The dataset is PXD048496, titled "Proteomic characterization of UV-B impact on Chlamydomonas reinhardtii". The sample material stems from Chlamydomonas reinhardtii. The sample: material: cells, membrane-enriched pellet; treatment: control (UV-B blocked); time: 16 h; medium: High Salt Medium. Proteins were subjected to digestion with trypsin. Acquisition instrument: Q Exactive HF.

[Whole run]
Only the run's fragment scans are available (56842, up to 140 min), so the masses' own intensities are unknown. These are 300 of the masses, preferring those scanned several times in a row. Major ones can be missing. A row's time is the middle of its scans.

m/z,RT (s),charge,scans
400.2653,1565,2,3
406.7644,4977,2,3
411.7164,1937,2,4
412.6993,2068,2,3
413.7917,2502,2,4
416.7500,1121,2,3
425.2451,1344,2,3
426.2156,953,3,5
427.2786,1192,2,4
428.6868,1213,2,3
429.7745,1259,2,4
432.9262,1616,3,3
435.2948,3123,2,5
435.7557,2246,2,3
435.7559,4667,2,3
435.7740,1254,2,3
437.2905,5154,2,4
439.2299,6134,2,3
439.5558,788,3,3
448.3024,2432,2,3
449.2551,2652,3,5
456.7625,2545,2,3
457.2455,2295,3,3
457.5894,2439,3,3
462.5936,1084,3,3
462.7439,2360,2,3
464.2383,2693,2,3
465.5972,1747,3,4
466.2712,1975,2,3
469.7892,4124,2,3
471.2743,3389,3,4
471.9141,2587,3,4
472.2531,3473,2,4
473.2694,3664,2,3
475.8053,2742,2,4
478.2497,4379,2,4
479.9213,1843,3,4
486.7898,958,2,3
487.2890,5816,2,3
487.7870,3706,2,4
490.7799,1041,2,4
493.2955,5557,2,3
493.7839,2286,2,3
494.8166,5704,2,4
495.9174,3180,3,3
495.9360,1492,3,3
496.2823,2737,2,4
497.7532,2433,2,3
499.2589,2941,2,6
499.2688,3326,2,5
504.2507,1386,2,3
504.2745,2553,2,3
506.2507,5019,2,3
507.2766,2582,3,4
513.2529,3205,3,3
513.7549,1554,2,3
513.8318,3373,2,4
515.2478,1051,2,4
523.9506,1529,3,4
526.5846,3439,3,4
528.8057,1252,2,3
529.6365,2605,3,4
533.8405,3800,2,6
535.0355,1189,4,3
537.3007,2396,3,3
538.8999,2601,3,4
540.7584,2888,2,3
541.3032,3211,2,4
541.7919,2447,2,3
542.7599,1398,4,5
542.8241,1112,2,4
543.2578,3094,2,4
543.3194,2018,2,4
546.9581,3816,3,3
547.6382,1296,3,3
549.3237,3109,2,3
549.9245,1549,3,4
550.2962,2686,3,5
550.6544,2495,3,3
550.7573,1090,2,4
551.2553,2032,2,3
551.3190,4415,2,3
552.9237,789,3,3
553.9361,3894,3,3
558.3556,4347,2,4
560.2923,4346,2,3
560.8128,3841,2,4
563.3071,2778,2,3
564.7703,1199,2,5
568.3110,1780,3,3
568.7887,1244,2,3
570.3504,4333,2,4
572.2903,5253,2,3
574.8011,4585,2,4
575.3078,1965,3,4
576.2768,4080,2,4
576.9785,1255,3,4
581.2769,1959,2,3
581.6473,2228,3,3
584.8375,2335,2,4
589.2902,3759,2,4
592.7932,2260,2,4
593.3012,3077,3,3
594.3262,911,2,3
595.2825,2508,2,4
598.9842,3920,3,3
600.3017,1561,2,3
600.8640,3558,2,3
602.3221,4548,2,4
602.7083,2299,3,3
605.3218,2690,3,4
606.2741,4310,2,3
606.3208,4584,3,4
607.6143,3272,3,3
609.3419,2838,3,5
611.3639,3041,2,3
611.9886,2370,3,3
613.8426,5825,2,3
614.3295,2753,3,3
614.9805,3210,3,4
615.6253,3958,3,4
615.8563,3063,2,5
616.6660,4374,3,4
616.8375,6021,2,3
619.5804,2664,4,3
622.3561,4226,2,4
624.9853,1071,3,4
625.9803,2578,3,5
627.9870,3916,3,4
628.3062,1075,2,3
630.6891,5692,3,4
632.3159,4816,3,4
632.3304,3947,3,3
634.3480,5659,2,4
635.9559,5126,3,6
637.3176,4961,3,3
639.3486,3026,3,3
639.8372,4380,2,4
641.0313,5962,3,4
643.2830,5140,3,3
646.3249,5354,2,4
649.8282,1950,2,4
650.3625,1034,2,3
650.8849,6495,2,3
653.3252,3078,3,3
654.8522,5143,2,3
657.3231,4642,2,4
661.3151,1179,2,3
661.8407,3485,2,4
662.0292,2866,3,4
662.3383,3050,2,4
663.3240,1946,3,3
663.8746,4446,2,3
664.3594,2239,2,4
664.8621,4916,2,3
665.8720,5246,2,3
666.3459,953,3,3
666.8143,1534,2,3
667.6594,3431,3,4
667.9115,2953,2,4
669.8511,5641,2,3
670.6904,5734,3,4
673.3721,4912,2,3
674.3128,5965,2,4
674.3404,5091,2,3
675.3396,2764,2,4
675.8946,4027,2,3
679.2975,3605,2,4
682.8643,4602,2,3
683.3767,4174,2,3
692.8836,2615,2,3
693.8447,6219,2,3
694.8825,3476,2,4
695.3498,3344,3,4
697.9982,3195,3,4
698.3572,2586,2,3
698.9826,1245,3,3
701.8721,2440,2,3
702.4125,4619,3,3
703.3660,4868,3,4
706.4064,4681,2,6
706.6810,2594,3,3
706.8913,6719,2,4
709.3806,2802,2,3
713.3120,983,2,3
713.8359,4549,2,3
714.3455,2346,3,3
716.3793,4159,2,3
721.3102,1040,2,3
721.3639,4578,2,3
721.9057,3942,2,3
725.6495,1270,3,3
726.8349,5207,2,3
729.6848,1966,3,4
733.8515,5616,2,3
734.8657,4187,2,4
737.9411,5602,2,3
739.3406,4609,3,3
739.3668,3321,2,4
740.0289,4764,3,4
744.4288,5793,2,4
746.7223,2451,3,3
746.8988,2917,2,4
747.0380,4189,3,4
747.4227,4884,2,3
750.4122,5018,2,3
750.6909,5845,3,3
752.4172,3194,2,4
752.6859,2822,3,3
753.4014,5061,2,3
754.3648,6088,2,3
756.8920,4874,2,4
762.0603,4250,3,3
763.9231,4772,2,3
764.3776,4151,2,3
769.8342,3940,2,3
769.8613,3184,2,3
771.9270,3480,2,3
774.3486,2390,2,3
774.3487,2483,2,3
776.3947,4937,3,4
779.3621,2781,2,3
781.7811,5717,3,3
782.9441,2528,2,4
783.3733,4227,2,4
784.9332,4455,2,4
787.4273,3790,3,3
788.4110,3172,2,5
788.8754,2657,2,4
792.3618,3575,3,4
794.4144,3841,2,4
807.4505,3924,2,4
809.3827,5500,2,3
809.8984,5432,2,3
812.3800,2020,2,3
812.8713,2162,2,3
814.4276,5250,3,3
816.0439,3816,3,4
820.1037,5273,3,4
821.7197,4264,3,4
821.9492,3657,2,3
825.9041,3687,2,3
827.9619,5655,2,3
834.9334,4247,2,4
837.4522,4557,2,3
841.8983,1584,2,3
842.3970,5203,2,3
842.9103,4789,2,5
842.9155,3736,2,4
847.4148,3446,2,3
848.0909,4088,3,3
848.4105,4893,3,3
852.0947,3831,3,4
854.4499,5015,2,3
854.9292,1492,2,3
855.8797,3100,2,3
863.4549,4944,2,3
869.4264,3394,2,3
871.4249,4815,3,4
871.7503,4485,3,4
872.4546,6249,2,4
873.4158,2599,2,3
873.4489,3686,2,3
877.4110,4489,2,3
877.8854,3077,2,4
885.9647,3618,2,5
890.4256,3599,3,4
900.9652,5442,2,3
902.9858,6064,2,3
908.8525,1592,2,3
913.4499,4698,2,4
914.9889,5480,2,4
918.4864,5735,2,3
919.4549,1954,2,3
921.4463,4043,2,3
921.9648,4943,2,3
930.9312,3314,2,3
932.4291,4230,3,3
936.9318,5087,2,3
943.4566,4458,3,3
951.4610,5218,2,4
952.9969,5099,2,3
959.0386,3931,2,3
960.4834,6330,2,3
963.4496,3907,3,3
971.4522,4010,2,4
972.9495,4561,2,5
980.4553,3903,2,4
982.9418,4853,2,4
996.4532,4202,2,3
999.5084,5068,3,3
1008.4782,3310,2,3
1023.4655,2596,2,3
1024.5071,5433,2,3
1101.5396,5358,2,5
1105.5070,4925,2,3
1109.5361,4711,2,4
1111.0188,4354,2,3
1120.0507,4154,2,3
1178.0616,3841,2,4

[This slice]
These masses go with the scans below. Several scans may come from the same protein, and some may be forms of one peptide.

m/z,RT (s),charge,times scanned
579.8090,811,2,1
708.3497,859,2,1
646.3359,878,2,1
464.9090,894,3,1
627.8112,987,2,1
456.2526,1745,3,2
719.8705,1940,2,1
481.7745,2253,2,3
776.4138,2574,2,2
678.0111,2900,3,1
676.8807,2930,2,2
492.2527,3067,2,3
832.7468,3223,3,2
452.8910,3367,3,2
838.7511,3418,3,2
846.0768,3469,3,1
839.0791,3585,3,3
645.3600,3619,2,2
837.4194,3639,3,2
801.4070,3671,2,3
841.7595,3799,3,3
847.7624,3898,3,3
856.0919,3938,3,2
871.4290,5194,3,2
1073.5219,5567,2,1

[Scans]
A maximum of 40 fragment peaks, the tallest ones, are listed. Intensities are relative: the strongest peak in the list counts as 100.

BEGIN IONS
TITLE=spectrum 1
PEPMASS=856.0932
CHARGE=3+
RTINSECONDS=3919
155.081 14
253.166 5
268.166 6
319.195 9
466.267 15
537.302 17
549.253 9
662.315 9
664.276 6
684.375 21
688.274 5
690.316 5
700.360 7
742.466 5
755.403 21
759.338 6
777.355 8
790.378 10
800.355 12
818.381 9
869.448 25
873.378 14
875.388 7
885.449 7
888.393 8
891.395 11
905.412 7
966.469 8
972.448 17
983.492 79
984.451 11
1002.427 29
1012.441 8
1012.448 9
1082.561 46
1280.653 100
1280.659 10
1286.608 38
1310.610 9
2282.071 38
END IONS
Possible identities:
#1 GPIQNLD[Dehydrated]DHLSNPTVNNAFAFATK	low
#2 GPIQNLDD[Dehydrated]HLSNPTVNNAFAFATK	low
The doubt is over which residue is modified.
Ions assigned (first sequence): 319.195 is y3, 466.267 is y4, 537.302 is y5, 684.375 is y6, 755.403 is y7, 869.448 is y8, 983.492 is y9, 1082.561 is y10, 1280.659 is y12, 155.081 is b2, 268.166 is b3, 972.448 is b9, 1286.608 is b12, 966.469 is y9-NH3, 2282.071 is y21-NH3

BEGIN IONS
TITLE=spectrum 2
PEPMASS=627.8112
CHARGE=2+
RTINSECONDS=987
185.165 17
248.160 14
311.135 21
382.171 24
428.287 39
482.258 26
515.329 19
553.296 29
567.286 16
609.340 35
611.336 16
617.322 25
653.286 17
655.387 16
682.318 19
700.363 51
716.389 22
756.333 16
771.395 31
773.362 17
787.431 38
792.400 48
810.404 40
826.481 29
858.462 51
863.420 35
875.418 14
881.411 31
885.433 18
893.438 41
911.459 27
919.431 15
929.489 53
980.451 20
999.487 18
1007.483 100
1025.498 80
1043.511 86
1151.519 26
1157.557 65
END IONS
Possible identities:
#1 PGTNNAFAYATK	very high
Ions assigned: 248.160 is y2, 482.258 is y4, 553.296 is y5, 700.363 is y6, 771.395 is y7, 885.433 is y8, 999.487 is y9, 1157.557 is y11, 773.362 is b8, 756.333 is b8-NH3

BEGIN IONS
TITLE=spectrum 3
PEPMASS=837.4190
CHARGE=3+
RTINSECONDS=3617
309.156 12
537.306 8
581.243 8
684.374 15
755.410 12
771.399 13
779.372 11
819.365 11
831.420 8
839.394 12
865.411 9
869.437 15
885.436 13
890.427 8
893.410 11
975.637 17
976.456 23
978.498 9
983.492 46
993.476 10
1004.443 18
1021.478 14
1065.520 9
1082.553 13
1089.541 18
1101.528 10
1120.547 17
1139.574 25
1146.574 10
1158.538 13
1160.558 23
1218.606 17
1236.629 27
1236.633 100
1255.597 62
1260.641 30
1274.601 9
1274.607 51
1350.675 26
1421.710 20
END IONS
Possible identities:
#1 GPVQNLDDHLANPGVNNAFAFATK	very high
Ions assigned: 537.306 is y5, 684.374 is y6, 755.410 is y7, 869.437 is y8, 983.492 is y9, 1082.553 is y10, 1139.574 is y11, 1236.633 is y12, 1350.675 is y13, 1421.710 is y14, 839.394 is b8, 976.456 is b9, 1089.541 is b10, 1160.558 is b11, 1274.607 is b12, 1065.520 is y10-NH3, 1218.606 is y12-H2O, 885.436 is y17-NH3 2+, 1120.547 is y21-NH3 2+, 831.420 is prec-H2O 3+

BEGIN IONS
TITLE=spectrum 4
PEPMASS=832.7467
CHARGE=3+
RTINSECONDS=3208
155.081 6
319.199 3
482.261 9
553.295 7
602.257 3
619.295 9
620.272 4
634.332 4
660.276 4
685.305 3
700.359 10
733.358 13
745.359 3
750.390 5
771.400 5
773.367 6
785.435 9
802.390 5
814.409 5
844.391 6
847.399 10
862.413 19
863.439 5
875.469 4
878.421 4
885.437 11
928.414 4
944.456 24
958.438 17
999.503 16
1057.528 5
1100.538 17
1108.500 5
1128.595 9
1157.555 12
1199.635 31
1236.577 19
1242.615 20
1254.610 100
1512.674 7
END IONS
Against scan 2, the neutral mass is about 1241.61 Da heavier. Shared peaks include that scan's y4, y5, y6, y7, y8, y9 and y11.
Possible identities:
#1 GPLQNLSD[Dehydrated]HLANPGTNNAFAYATK	moderate
#2 GPLQNLS[Dehydrated]DHLANPGTNNAFAYATK	very low
The doubt is over which residue is modified.
Ions assigned (first sequence): 319.199 is y3, 482.261 is y4, 553.295 is y5, 700.359 is y6, 771.400 is y7, 885.437 is y8, 999.503 is y9, 1100.538 is y10, 1157.555 is y11, 1254.610 is y12, 155.081 is b2, 944.456 is b9, 1057.528 is b10, 1128.595 is b11, 1242.615 is b12, 1236.577 is y12-H2O, 619.295 is y12-NH3 2+

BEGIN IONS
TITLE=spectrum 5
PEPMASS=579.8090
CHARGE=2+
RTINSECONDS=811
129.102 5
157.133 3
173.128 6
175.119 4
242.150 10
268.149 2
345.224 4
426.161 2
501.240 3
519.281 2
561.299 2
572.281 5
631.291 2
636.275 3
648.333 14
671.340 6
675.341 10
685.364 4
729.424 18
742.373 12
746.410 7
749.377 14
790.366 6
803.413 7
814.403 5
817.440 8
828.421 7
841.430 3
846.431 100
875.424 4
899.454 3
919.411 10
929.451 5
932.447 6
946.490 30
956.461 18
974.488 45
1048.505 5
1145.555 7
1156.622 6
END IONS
Possible identities:
#1 ALGAPTSTDAVR	very high
Ions assigned: 175.119 is y1, 345.224 is y3, 561.299 is y5, 648.333 is y6, 749.377 is y7, 846.431 is y8, 974.488 is y10, 242.150 is b3, 828.421 is y8-H2O, 899.454 is y9-H2O, 157.133 is a2

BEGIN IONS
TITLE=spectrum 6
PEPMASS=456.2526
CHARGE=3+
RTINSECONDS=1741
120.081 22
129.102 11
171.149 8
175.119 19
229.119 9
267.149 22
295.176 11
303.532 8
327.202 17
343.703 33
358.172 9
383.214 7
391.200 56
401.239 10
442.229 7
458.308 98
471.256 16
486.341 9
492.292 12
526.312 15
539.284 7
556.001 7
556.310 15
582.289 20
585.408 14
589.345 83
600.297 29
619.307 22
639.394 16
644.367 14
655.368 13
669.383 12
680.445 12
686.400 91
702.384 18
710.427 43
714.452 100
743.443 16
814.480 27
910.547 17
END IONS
Possible identities:
#1 AGAAGESLAILTHR	high
Ions assigned: 175.119 is y1, 526.312 is y4, 639.394 is y5, 710.427 is y6, 910.547 is y8

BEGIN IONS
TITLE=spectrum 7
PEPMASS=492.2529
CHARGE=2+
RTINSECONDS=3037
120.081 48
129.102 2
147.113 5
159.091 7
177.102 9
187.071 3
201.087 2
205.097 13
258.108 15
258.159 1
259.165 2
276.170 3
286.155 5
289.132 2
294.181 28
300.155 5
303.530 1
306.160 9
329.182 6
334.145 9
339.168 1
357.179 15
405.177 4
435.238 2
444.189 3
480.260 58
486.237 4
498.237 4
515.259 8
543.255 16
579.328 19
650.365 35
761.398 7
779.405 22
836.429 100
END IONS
Possible identities:
#1 FGEAVWFK	very high
Ions assigned: 147.113 is y1, 294.181 is y2, 480.260 is y3, 579.328 is y4, 650.365 is y5, 779.405 is y6, 836.429 is y7, 205.097 is b2, 405.177 is b4, 129.102 is y1-H2O, 276.170 is y2-H2O, 761.398 is y6-H2O, 486.237 is b5-H2O, 177.102 is a2, 187.071 is GE internal, 201.087 is EA internal, 258.108 is GEA internal, 258.159 is VW-CO internal, 286.155 is VW internal, 300.155 is EAV internal, 357.179 is GEAV internal, 120.081 is imm F, 159.091 is imm W

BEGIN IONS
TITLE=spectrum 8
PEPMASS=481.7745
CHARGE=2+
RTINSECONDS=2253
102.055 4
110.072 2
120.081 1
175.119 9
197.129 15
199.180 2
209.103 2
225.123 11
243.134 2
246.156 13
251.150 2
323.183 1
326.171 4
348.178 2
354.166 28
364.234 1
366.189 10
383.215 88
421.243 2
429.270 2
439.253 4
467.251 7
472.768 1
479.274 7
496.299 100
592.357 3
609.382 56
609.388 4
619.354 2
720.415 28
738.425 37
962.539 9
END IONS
Possible identities:
#1 ELE[Dehydrated]LIHAR	low
#2 E[Dehydrated]LELIHAR	low
The doubt is over which residue is modified.
Ions assigned (first sequence): 175.119 is y1, 246.156 is y2, 383.215 is y3, 496.299 is y4, 609.382 is y5, 720.415 is y6, 243.134 is b2, 354.166 is b3, 467.251 is b4, 366.189 is y3-NH3, 479.274 is y4-NH3, 592.357 is y5-NH3, 225.123 is b2-H2O, 102.055 is a1, 326.171 is a3, 439.253 is a4, 472.768 is prec-H2O 2+, 962.539 is prec, 209.103 is HA internal, 251.150 is IH internal, 364.234 is LIH internal, 110.072 is imm H

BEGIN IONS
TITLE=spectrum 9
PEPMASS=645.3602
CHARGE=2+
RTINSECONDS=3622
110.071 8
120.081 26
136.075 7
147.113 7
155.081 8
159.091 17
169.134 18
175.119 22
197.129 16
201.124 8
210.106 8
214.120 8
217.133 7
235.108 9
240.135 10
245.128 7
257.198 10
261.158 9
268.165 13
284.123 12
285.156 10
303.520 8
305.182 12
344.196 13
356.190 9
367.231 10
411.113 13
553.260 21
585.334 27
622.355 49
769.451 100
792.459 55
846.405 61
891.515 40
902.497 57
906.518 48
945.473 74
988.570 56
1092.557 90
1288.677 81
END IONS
Possible identities:
#1 DSVPVAVAFVTGK	very high
Ions assigned: 147.113 is y1, 305.182 is y3, 622.355 is y6, 792.459 is y8, 891.515 is y9, 988.570 is y10, 284.123 is b3-H2O, 268.165 is PVA internal, 367.231 is VPVA internal, 585.334 is PVAVAF internal, 120.081 is imm F

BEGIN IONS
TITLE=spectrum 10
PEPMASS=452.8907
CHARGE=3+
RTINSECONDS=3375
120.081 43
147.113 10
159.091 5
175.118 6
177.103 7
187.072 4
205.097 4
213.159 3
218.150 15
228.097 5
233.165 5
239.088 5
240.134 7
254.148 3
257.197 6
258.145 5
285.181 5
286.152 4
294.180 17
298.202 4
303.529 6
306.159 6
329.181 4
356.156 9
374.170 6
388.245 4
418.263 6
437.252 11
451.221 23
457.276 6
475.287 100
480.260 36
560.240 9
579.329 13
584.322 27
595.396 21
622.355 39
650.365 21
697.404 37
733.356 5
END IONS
Against scan 7, the neutral mass is about 373.16 Da heavier. Recurring here: scan 7's y1, y2, y3, y4 and y5.
Possible identities:
#1 SGTQFGEAVWFK	very high
Ions assigned: 147.113 is y1, 294.180 is y2, 480.260 is y3, 579.329 is y4, 650.365 is y5, 374.170 is b4, 228.097 is b3-H2O, 356.156 is b4-H2O, 560.240 is b6-H2O, 120.081 is imm F, 159.091 is imm W

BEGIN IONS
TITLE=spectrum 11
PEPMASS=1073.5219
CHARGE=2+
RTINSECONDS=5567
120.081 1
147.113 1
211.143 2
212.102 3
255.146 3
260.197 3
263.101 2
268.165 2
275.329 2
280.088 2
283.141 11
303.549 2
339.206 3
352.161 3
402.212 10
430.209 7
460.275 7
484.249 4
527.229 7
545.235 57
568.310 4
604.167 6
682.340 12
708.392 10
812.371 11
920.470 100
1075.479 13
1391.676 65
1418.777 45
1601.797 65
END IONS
Possible identities:
#1 PGGAFDPLGLADDPDTFAELK	very high
Ions assigned: 147.113 is y1, 260.197 is y2, 460.275 is y4, 708.392 is y6, 920.470 is y8, 1391.676 is y13, 1601.797 is y15, 212.102 is b3, 283.141 is b4, 430.209 is b5, 545.235 is b6, 527.229 is b6-H2O, 255.146 is a4, 402.212 is a5, 211.143 is PL internal, 263.101 is FD internal, 268.165 is PLG internal, 120.081 is imm F

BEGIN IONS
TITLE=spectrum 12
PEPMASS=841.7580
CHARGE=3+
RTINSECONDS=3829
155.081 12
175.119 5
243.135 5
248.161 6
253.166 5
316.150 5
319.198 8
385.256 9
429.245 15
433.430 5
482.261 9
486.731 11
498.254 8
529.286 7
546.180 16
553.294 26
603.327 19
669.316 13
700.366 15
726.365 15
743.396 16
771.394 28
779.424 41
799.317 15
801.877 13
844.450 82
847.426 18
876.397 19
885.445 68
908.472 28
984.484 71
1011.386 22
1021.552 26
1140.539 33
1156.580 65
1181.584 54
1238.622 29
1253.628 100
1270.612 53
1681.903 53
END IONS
Possible identities:
#1 GPIQNLD[Dehydrated]DHLANPTAVNAFAYATK	very low
#2 GPIQNLDD[Dehydrated]HLANPTAVNAFAYATK	very low
The doubt is over which residue is modified.
Ions assigned (first sequence): 248.161 is y2, 319.198 is y3, 482.261 is y4, 553.294 is y5, 700.366 is y6, 771.394 is y7, 885.445 is y8, 155.081 is b2, 486.731 is b9 2+, 1156.580 is b11, 1270.612 is b12

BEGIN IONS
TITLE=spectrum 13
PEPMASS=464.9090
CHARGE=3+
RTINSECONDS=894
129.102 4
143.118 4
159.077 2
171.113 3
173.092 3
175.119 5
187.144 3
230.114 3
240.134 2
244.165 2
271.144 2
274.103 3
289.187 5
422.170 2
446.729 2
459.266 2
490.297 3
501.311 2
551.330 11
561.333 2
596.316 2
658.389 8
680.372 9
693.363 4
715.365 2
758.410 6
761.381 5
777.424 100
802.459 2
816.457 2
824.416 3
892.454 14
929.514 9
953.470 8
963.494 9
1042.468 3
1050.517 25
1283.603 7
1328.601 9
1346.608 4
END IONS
Possible identities:
#1 TAGLSADPETFKR	very high
Ions assigned: 175.119 is y1, 551.330 is y4, 680.372 is y5, 777.424 is y6, 892.454 is y7, 446.729 is y7 2+, 963.494 is y8, 1050.517 is y9, 173.092 is b2, 230.114 is b3, 143.118 is GL-CO internal, 159.077 is SA internal, 171.113 is GL internal, 274.103 is SAD internal

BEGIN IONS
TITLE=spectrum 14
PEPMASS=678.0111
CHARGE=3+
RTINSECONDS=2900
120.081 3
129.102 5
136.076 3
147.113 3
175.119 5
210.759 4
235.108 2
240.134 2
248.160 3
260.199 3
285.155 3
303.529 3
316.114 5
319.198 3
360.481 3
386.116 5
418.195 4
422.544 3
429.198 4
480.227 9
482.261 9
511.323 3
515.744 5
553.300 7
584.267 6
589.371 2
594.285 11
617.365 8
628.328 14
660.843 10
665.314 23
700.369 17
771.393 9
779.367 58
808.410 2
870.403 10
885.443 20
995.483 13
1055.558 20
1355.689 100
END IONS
Possible identities:
#1 LDDHLANPTAVNAFAYATK	very high
Ions assigned: 147.113 is y1, 248.160 is y2, 319.198 is y3, 482.261 is y4, 553.300 is y5, 700.369 is y6, 771.393 is y7, 885.443 is y8, 1055.558 is y10, 594.285 is b5, 665.314 is b6, 779.367 is b7, 129.102 is y1-H2O, 480.227 is b9-H2O 2+, 515.744 is b10-H2O 2+, 235.108 is AY internal, 285.155 is AVN internal, 120.081 is imm F, 136.076 is imm Y

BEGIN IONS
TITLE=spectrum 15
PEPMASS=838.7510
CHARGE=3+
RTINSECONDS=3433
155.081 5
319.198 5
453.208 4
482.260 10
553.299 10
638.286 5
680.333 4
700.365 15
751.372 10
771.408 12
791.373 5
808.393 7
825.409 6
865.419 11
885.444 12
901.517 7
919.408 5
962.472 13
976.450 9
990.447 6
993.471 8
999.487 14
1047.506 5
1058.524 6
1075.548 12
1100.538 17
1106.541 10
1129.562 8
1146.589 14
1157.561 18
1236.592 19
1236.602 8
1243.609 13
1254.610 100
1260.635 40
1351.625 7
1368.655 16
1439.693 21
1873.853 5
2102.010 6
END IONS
Against scan 2, the neutral mass is about 1259.62 Da heavier. Recurring here: scan 2's y4, y5, y6, y7, y8, y9 and y11.
Possible identities:
#1 GPLQNLSDHLANPGTNNAFAYATK	very high
Ions assigned: 319.198 is y3, 482.260 is y4, 553.299 is y5, 700.365 is y6, 771.408 is y7, 885.444 is y8, 999.487 is y9, 1100.538 is y10, 1157.561 is y11, 1254.610 is y12, 1368.655 is y13, 1439.693 is y14, 155.081 is b2, 825.409 is b8, 962.472 is b9, 1075.548 is b10, 1146.589 is b11, 1260.635 is b12, 1236.602 is y12-H2O, 1351.625 is y13-NH3, 2102.010 is y20-NH3, 808.393 is b8-NH3, 1058.524 is b10-NH3, 1129.562 is b11-NH3, 1243.609 is b12-NH3, 453.208 is LSDH internal

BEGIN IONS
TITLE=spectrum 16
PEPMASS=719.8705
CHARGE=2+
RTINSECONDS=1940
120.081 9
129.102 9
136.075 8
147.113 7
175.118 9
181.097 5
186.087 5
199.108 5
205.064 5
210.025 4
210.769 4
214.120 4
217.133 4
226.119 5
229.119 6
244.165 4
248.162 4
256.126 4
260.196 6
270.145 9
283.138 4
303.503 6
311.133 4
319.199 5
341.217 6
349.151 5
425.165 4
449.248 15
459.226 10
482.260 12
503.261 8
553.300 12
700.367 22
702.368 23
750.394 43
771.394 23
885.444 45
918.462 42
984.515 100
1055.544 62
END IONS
Against scan 14, the neutral mass is about 593.29 Da lighter. Recurring here: scan 14's y2, y3, y4, y5, y6, y7, y8 and y10. Moved by the same mass: that scan's b7 to 186.087 (b2 here).
Possible identities:
#1 ANPTAVNAFAYATK	very high
Ions assigned: 147.113 is y1, 248.162 is y2, 319.199 is y3, 482.260 is y4, 553.300 is y5, 700.367 is y6, 771.394 is y7, 885.444 is y8, 984.515 is y9, 1055.544 is y10, 186.087 is b2, 283.138 is b3, 129.102 is y1-H2O, 181.097 is PT-H2O internal, 199.108 is PT internal, 214.120 is VN internal, 270.145 is PTA internal, 120.081 is imm F, 136.075 is imm Y

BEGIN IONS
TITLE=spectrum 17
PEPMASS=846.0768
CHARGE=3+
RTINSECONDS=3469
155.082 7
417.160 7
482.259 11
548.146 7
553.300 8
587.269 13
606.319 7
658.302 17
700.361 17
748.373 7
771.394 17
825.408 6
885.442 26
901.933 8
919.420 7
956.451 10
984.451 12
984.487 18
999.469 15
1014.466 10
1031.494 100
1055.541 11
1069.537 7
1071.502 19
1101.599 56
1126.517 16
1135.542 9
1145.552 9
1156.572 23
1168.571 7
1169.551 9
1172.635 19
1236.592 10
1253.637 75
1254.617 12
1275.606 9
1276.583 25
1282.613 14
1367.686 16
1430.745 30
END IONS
Possible identities:
#1 GPLQNLSDHLANPGTNNAFAYATK with a sodium ion in place of a proton (+21.982 Da) (unlocalised)	low
Ions assigned: 482.259 is y4, 553.300 is y5, 700.361 is y6, 771.394 is y7, 885.442 is y8, 1254.617 is y12, 155.082 is b2, 984.451 is b9, 1168.571 is b11, 1282.613 is b12, 1236.592 is y12-H2O, 1126.517 is y21-NH3 2+, 606.319 is b6-NH3, 956.451 is a9

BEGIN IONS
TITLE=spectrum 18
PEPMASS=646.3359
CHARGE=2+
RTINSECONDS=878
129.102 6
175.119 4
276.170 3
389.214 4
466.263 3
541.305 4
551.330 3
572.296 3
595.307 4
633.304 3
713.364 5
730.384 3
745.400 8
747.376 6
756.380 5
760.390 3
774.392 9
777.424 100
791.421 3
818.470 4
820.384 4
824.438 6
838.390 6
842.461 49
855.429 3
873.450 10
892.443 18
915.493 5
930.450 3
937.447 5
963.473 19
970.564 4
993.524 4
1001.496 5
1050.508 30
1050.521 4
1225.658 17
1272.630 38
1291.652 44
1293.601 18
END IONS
Against scan 13, this peptide measures about 101.05 Da lighter. The peaks in common include scan 13's y1, y4, y6 and y9.
Possible identities:
#1 AGLSADPETFKR	very high
Ions assigned: 175.119 is y1, 551.330 is y4, 777.424 is y6, 389.214 is y6 2+, 1050.521 is y9

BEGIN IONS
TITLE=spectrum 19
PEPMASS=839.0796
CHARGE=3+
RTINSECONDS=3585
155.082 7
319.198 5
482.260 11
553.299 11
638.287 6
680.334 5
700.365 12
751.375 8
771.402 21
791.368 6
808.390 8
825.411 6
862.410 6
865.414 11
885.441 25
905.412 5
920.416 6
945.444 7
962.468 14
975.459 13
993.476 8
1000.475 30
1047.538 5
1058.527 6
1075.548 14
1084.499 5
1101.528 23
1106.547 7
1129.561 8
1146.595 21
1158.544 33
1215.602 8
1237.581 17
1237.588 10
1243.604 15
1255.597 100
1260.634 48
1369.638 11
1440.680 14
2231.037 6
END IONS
Relative to scan 15, this peptide measures about 0.99 Da heavier. Recurring here: that scan's b11, b12, y3, y4, y5, y6, y7 and y8. Shifted by that mass: that scan's y9 to 1000.475, y10 to 1101.528, y11 to 1158.544, y12 to 1255.597, y13 to 1369.638.
Possible identities:
#1 GPLQNLSDHLANPGTN[Deamidated]NAFAYATK	high
#2 GPLQNLSDHLANPGTNN[Deamidated]AFAYATK	very low
The doubt is over which residue is modified.
Ions assigned (first sequence): 319.198 is y3, 482.260 is y4, 553.299 is y5, 700.365 is y6, 771.402 is y7, 885.441 is y8, 1000.475 is y9, 1101.528 is y10, 1158.544 is y11, 1255.597 is y12, 1369.638 is y13, 1440.680 is y14, 155.082 is b2, 825.411 is b8, 962.468 is b9, 1075.548 is b10, 1146.595 is b11, 1260.634 is b12, 1084.499 is y10-NH3, 1237.588 is y12-H2O, 2231.037 is y21-NH3, 808.390 is b8-NH3, 945.444 is b9-NH3, 1058.527 is b10-NH3, 1129.561 is b11-NH3, 1243.604 is b12-NH3

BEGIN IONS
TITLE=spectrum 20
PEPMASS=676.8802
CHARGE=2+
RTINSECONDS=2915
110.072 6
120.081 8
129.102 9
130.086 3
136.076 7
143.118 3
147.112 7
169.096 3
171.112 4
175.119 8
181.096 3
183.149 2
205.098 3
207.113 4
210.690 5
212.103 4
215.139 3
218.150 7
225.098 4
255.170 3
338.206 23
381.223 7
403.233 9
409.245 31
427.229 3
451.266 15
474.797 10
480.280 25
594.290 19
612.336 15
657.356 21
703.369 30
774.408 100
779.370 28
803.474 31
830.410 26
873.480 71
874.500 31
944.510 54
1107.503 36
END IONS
Possible identities:
#1 [Gln->pyro-Glu]-QLLAAVAGDEVRK	very high
Ions assigned: 147.112 is y1, 703.369 is y6, 774.408 is y7, 873.480 is y8, 944.510 is y9, 338.206 is b3, 409.245 is b4, 480.280 is b5, 129.102 is y1-H2O, 130.086 is y1-NH3, 207.113 is b2-H2O, 143.118 is AV-CO internal, 171.112 is AV internal

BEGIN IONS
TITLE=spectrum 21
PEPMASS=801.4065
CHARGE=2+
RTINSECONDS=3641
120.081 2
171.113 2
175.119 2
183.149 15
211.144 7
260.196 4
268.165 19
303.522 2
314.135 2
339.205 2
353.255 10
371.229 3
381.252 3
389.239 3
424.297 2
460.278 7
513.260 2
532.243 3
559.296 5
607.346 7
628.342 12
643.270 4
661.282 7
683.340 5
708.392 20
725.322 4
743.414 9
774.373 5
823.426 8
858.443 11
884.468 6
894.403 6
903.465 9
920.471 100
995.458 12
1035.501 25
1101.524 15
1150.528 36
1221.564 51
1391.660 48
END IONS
Relative to scan 11, this peptide measures about 544.23 Da lighter. Shared peaks include that scan's y2, y4, y6, y8 and y13.
Possible identities:
#1 PLGLADDPDTFAELK	very high
Ions assigned: 260.196 is y2, 389.239 is y3, 460.278 is y4, 607.346 is y5, 708.392 is y6, 823.426 is y7, 920.471 is y8, 1035.501 is y9, 1150.528 is y10, 1221.564 is y11, 1391.660 is y13, 211.144 is b2, 268.165 is b3, 381.252 is b4, 995.458 is b10, 371.229 is y3-H2O, 183.149 is a2, 353.255 is a4, 171.113 is LG internal, 314.135 is PDT internal, 532.243 is PDTFA internal, 661.282 is PDTFAE internal, 120.081 is imm F

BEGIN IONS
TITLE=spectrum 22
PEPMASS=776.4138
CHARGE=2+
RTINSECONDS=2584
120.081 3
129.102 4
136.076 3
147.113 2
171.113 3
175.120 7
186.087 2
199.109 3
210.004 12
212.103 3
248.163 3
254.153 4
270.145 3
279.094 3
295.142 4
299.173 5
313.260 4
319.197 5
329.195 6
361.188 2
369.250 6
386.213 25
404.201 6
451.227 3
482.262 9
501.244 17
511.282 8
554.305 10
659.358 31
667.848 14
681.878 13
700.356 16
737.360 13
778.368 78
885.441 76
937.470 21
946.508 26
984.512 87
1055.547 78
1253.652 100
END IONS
Relative to scan 16, this peptide measures about 113.09 Da heavier. Shared peaks include that scan's y1, y2, y3, y4, y6, y8, y9 and y10. Moved by the same mass: scan 16's b2 to 299.173 (b3 here).
Possible identities:
#1 LANPTAVNAFAYATK	very high
Ions assigned: 147.113 is y1, 248.163 is y2, 319.197 is y3, 482.262 is y4, 700.356 is y6, 386.213 is y7 2+, 885.441 is y8, 984.512 is y9, 1055.547 is y10, 1253.652 is y12, 299.173 is b3, 129.102 is y1-H2O, 171.113 is AV internal, 186.087 is AN internal, 199.109 is PT internal, 212.103 is NP internal, 270.145 is PTA internal, 120.081 is imm F, 136.076 is imm Y

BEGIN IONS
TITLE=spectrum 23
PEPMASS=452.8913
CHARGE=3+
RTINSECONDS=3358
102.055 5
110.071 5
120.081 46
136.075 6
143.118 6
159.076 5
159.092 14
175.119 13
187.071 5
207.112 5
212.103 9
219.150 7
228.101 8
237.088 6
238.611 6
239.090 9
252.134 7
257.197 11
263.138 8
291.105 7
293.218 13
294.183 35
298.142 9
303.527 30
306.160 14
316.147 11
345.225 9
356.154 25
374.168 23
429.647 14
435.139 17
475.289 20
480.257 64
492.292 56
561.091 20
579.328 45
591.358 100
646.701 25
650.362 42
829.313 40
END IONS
Same precursor as scan 10 and at about the same time. Recurring here: that scan's b4, y2, y3, y4 and y5.
Possible identities:
#1 SGTQFGEAVWFK	high
Ions assigned: 294.183 is y2, 480.257 is y3, 579.328 is y4, 650.362 is y5, 374.168 is b4, 228.101 is b3-H2O, 356.154 is b4-H2O, 102.055 is imm E, 120.081 is imm F, 159.092 is imm W

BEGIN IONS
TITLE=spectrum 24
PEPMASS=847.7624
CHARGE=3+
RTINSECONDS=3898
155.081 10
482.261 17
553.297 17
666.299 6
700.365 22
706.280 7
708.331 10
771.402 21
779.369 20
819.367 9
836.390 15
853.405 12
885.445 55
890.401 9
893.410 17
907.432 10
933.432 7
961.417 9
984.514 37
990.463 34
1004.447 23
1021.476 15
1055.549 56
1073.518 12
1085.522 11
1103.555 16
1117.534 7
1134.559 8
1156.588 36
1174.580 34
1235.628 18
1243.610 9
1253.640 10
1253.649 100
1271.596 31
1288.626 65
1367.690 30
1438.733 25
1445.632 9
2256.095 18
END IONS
Relative to scan 14, this peptide measures about 509.25 Da heavier. The peaks in common include scan 14's y4, y5, y6, y7, y8 and y10. Shifted by that mass: that scan's b5 to 1103.555 (b10 here), b6 to 1174.580 (b11 here), b7 to 1288.626 (b12 here).
Possible identities:
#1 GPIQNLDDHLANPTAVNAFAYATK	very high
Ions assigned: 482.261 is y4, 553.297 is y5, 700.365 is y6, 771.402 is y7, 885.445 is y8, 984.514 is y9, 1055.549 is y10, 1156.588 is y11, 1253.649 is y12, 1367.690 is y13, 1438.733 is y14, 155.081 is b2, 853.405 is b8, 990.463 is b9, 1103.555 is b10, 1174.580 is b11, 1288.626 is b12, 2256.095 is y21-H2O, 1271.596 is b12-NH3

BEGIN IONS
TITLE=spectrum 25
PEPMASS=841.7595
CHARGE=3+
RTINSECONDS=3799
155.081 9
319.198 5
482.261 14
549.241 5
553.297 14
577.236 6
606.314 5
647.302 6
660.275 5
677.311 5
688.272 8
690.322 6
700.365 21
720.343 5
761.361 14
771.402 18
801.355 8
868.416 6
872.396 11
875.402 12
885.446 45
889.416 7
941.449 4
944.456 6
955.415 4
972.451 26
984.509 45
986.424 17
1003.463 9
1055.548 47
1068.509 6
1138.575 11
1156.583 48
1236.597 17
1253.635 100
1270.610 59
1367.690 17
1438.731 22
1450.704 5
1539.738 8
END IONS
Possible identities:
#1 GPIQNLD[Dehydrated]DHLANPTAVNAFAYATK	low
#2 GPIQNLDD[Dehydrated]HLANPTAVNAFAYATK	low
The doubt is over which residue is modified.
Ions assigned (first sequence): 319.198 is y3, 482.261 is y4, 553.297 is y5, 700.365 is y6, 771.402 is y7, 885.446 is y8, 984.509 is y9, 1055.548 is y10, 1438.731 is y14, 155.081 is b2, 972.451 is b9, 1156.583 is b11, 1270.610 is b12, 1539.738 is b15, 868.416 is y8-NH3, 955.415 is b9-NH3, 1068.509 is b10-NH3, 1450.704 is b14-H2O, 944.456 is a9

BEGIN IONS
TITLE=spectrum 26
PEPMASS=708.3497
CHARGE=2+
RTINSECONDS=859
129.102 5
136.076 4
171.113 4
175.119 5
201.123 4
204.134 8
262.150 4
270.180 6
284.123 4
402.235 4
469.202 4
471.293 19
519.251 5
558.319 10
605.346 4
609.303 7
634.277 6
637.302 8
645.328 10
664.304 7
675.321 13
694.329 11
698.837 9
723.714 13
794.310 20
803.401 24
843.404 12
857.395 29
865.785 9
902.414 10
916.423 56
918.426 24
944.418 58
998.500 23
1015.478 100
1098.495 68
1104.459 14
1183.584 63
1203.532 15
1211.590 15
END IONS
Possible identities:
#1 AVVMPDSASSAQPR	very high
Ions assigned: 175.119 is y1, 645.328 is y6, 803.401 is y8, 918.426 is y9, 1015.478 is y10, 171.113 is b2, 270.180 is b3

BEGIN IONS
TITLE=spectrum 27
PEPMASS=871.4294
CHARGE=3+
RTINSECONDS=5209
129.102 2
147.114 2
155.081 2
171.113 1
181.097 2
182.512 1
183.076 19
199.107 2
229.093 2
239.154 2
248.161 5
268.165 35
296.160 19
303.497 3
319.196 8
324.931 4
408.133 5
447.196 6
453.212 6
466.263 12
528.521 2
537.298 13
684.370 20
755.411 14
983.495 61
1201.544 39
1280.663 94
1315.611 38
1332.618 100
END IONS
Possible identities:
#1 [Formyl]-GPIQNLDDHLSNPTVNNAFAFATK	very low
Ions assigned: 147.114 is y1, 248.161 is y2, 319.196 is y3, 466.263 is y4, 537.298 is y5, 684.370 is y6, 755.411 is y7, 983.495 is y9, 1280.663 is y12, 183.076 is b2, 296.160 is b3, 1332.618 is b12, 129.102 is y1-H2O, 1201.544 is b11-NH3, 155.081 is a2, 268.165 is a3, 171.113 is PT-CO internal, 181.097 is PT-H2O internal, 199.107 is PT internal, 229.093 is NN internal, 447.196 is NNAF internal, 453.212 is DHLS internal

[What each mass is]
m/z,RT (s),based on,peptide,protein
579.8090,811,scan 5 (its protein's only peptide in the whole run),ALGAPTSTDAVR,ZN622/Rei1/Reh1 zinc finger C2H2-type domain-containing protein (A0A2K3CPY6) (rests on one peptide)
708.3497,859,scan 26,AVVMPDSASSAQPR,RNA helicase (A0A2K3DQE6)
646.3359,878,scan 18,AGLSADPETFKR,cabII-2
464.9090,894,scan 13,TAGLSADPETFKR,cabII-2
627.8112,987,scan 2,PGTNNAFAYATK,a variant or close relative of cabII-2
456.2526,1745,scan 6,AGAAGESLAILTHR,RNA helicase (A0A2K3DQE6)
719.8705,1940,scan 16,ANPTAVNAFAYATK,cabII-2
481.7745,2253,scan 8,ELE[Dehydrated]LIHAR (site uncertain),cabII-2
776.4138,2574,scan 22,LANPTAVNAFAYATK,cabII-2
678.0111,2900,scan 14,LDDHLANPTAVNAFAYATK,cabII-2
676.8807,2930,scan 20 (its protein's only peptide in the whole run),[Gln->pyro-Glu]-QLLAAVAGDEVRK,Exportin-5 C-terminal domain-containing protein (A0A2K3D946) (rests on one peptide)
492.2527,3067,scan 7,FGEAVWFK,cabII-2
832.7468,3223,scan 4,GPLQNLSD[Dehydrated]HLANPGTNNAFAYATK (site uncertain),a variant or close relative of cabII-2
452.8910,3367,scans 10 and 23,SGTQFGEAVWFK,a variant or close relative of cabII-2
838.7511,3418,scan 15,GPLQNLSDHLANPGTNNAFAYATK,a variant or close relative of cabII-2
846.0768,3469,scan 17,"GPLQNLSDHLANPGTNNAFAYATK and a sodium ion in place of a proton (+21.982 Da), position not fixed by the fragments (only a guess)","a variant or close relative of cabII-2, if the peptide is right"
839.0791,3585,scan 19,GPLQNLSDHLANPGTN[Deamidated]NAFAYATK (site uncertain),a variant or close relative of cabII-2
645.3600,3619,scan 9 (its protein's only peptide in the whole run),DSVPVAVAFVTGK,Nuclear thiol peroxidase (A0A2K3E1M8) (rests on one peptide)
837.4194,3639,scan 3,GPVQNLDDHLANPGVNNAFAFATK,a variant or close relative of cabII-2
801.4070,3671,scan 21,PLGLADDPDTFAELK,cabII-2
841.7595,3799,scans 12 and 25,GPIQNLD[Dehydrated]DHLANPTAVNAFAYATK (site uncertain),cabII-2
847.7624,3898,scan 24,GPIQNLDDHLANPTAVNAFAYATK,cabII-2
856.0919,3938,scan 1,GPIQNLD[Dehydrated]DHLSNPTVNNAFAFATK (only a guess),"a variant or close relative of cabII-2, if the peptide is right"
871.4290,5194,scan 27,[Formyl]-GPIQNLDDHLSNPTVNNAFAFATK (only a guess),"a variant or close relative of cabII-2, if the peptide is right"
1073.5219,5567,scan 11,PGGAFDPLGLADDPDTFAELK,cabII-2

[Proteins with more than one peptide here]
- Scans 2, 3, 4, 7, 8, 10, 11, 13, 14, 15, 16, 18, 19, 21, 22, 23, 24 and 25: 14 peptides of Chlorophyll a-b binding protein, chloroplastic (cabII-2, Q9AXF6) or of its close relatives. Scans 1, 12, 17 and 27 may belong here too.
- Scans 6 and 26: 2 peptides of RNA helicase (CHLRE_06g291150v5, A0A2K3DQE6). These scans cover residues 360-373 and 676-689 of its 818 residues.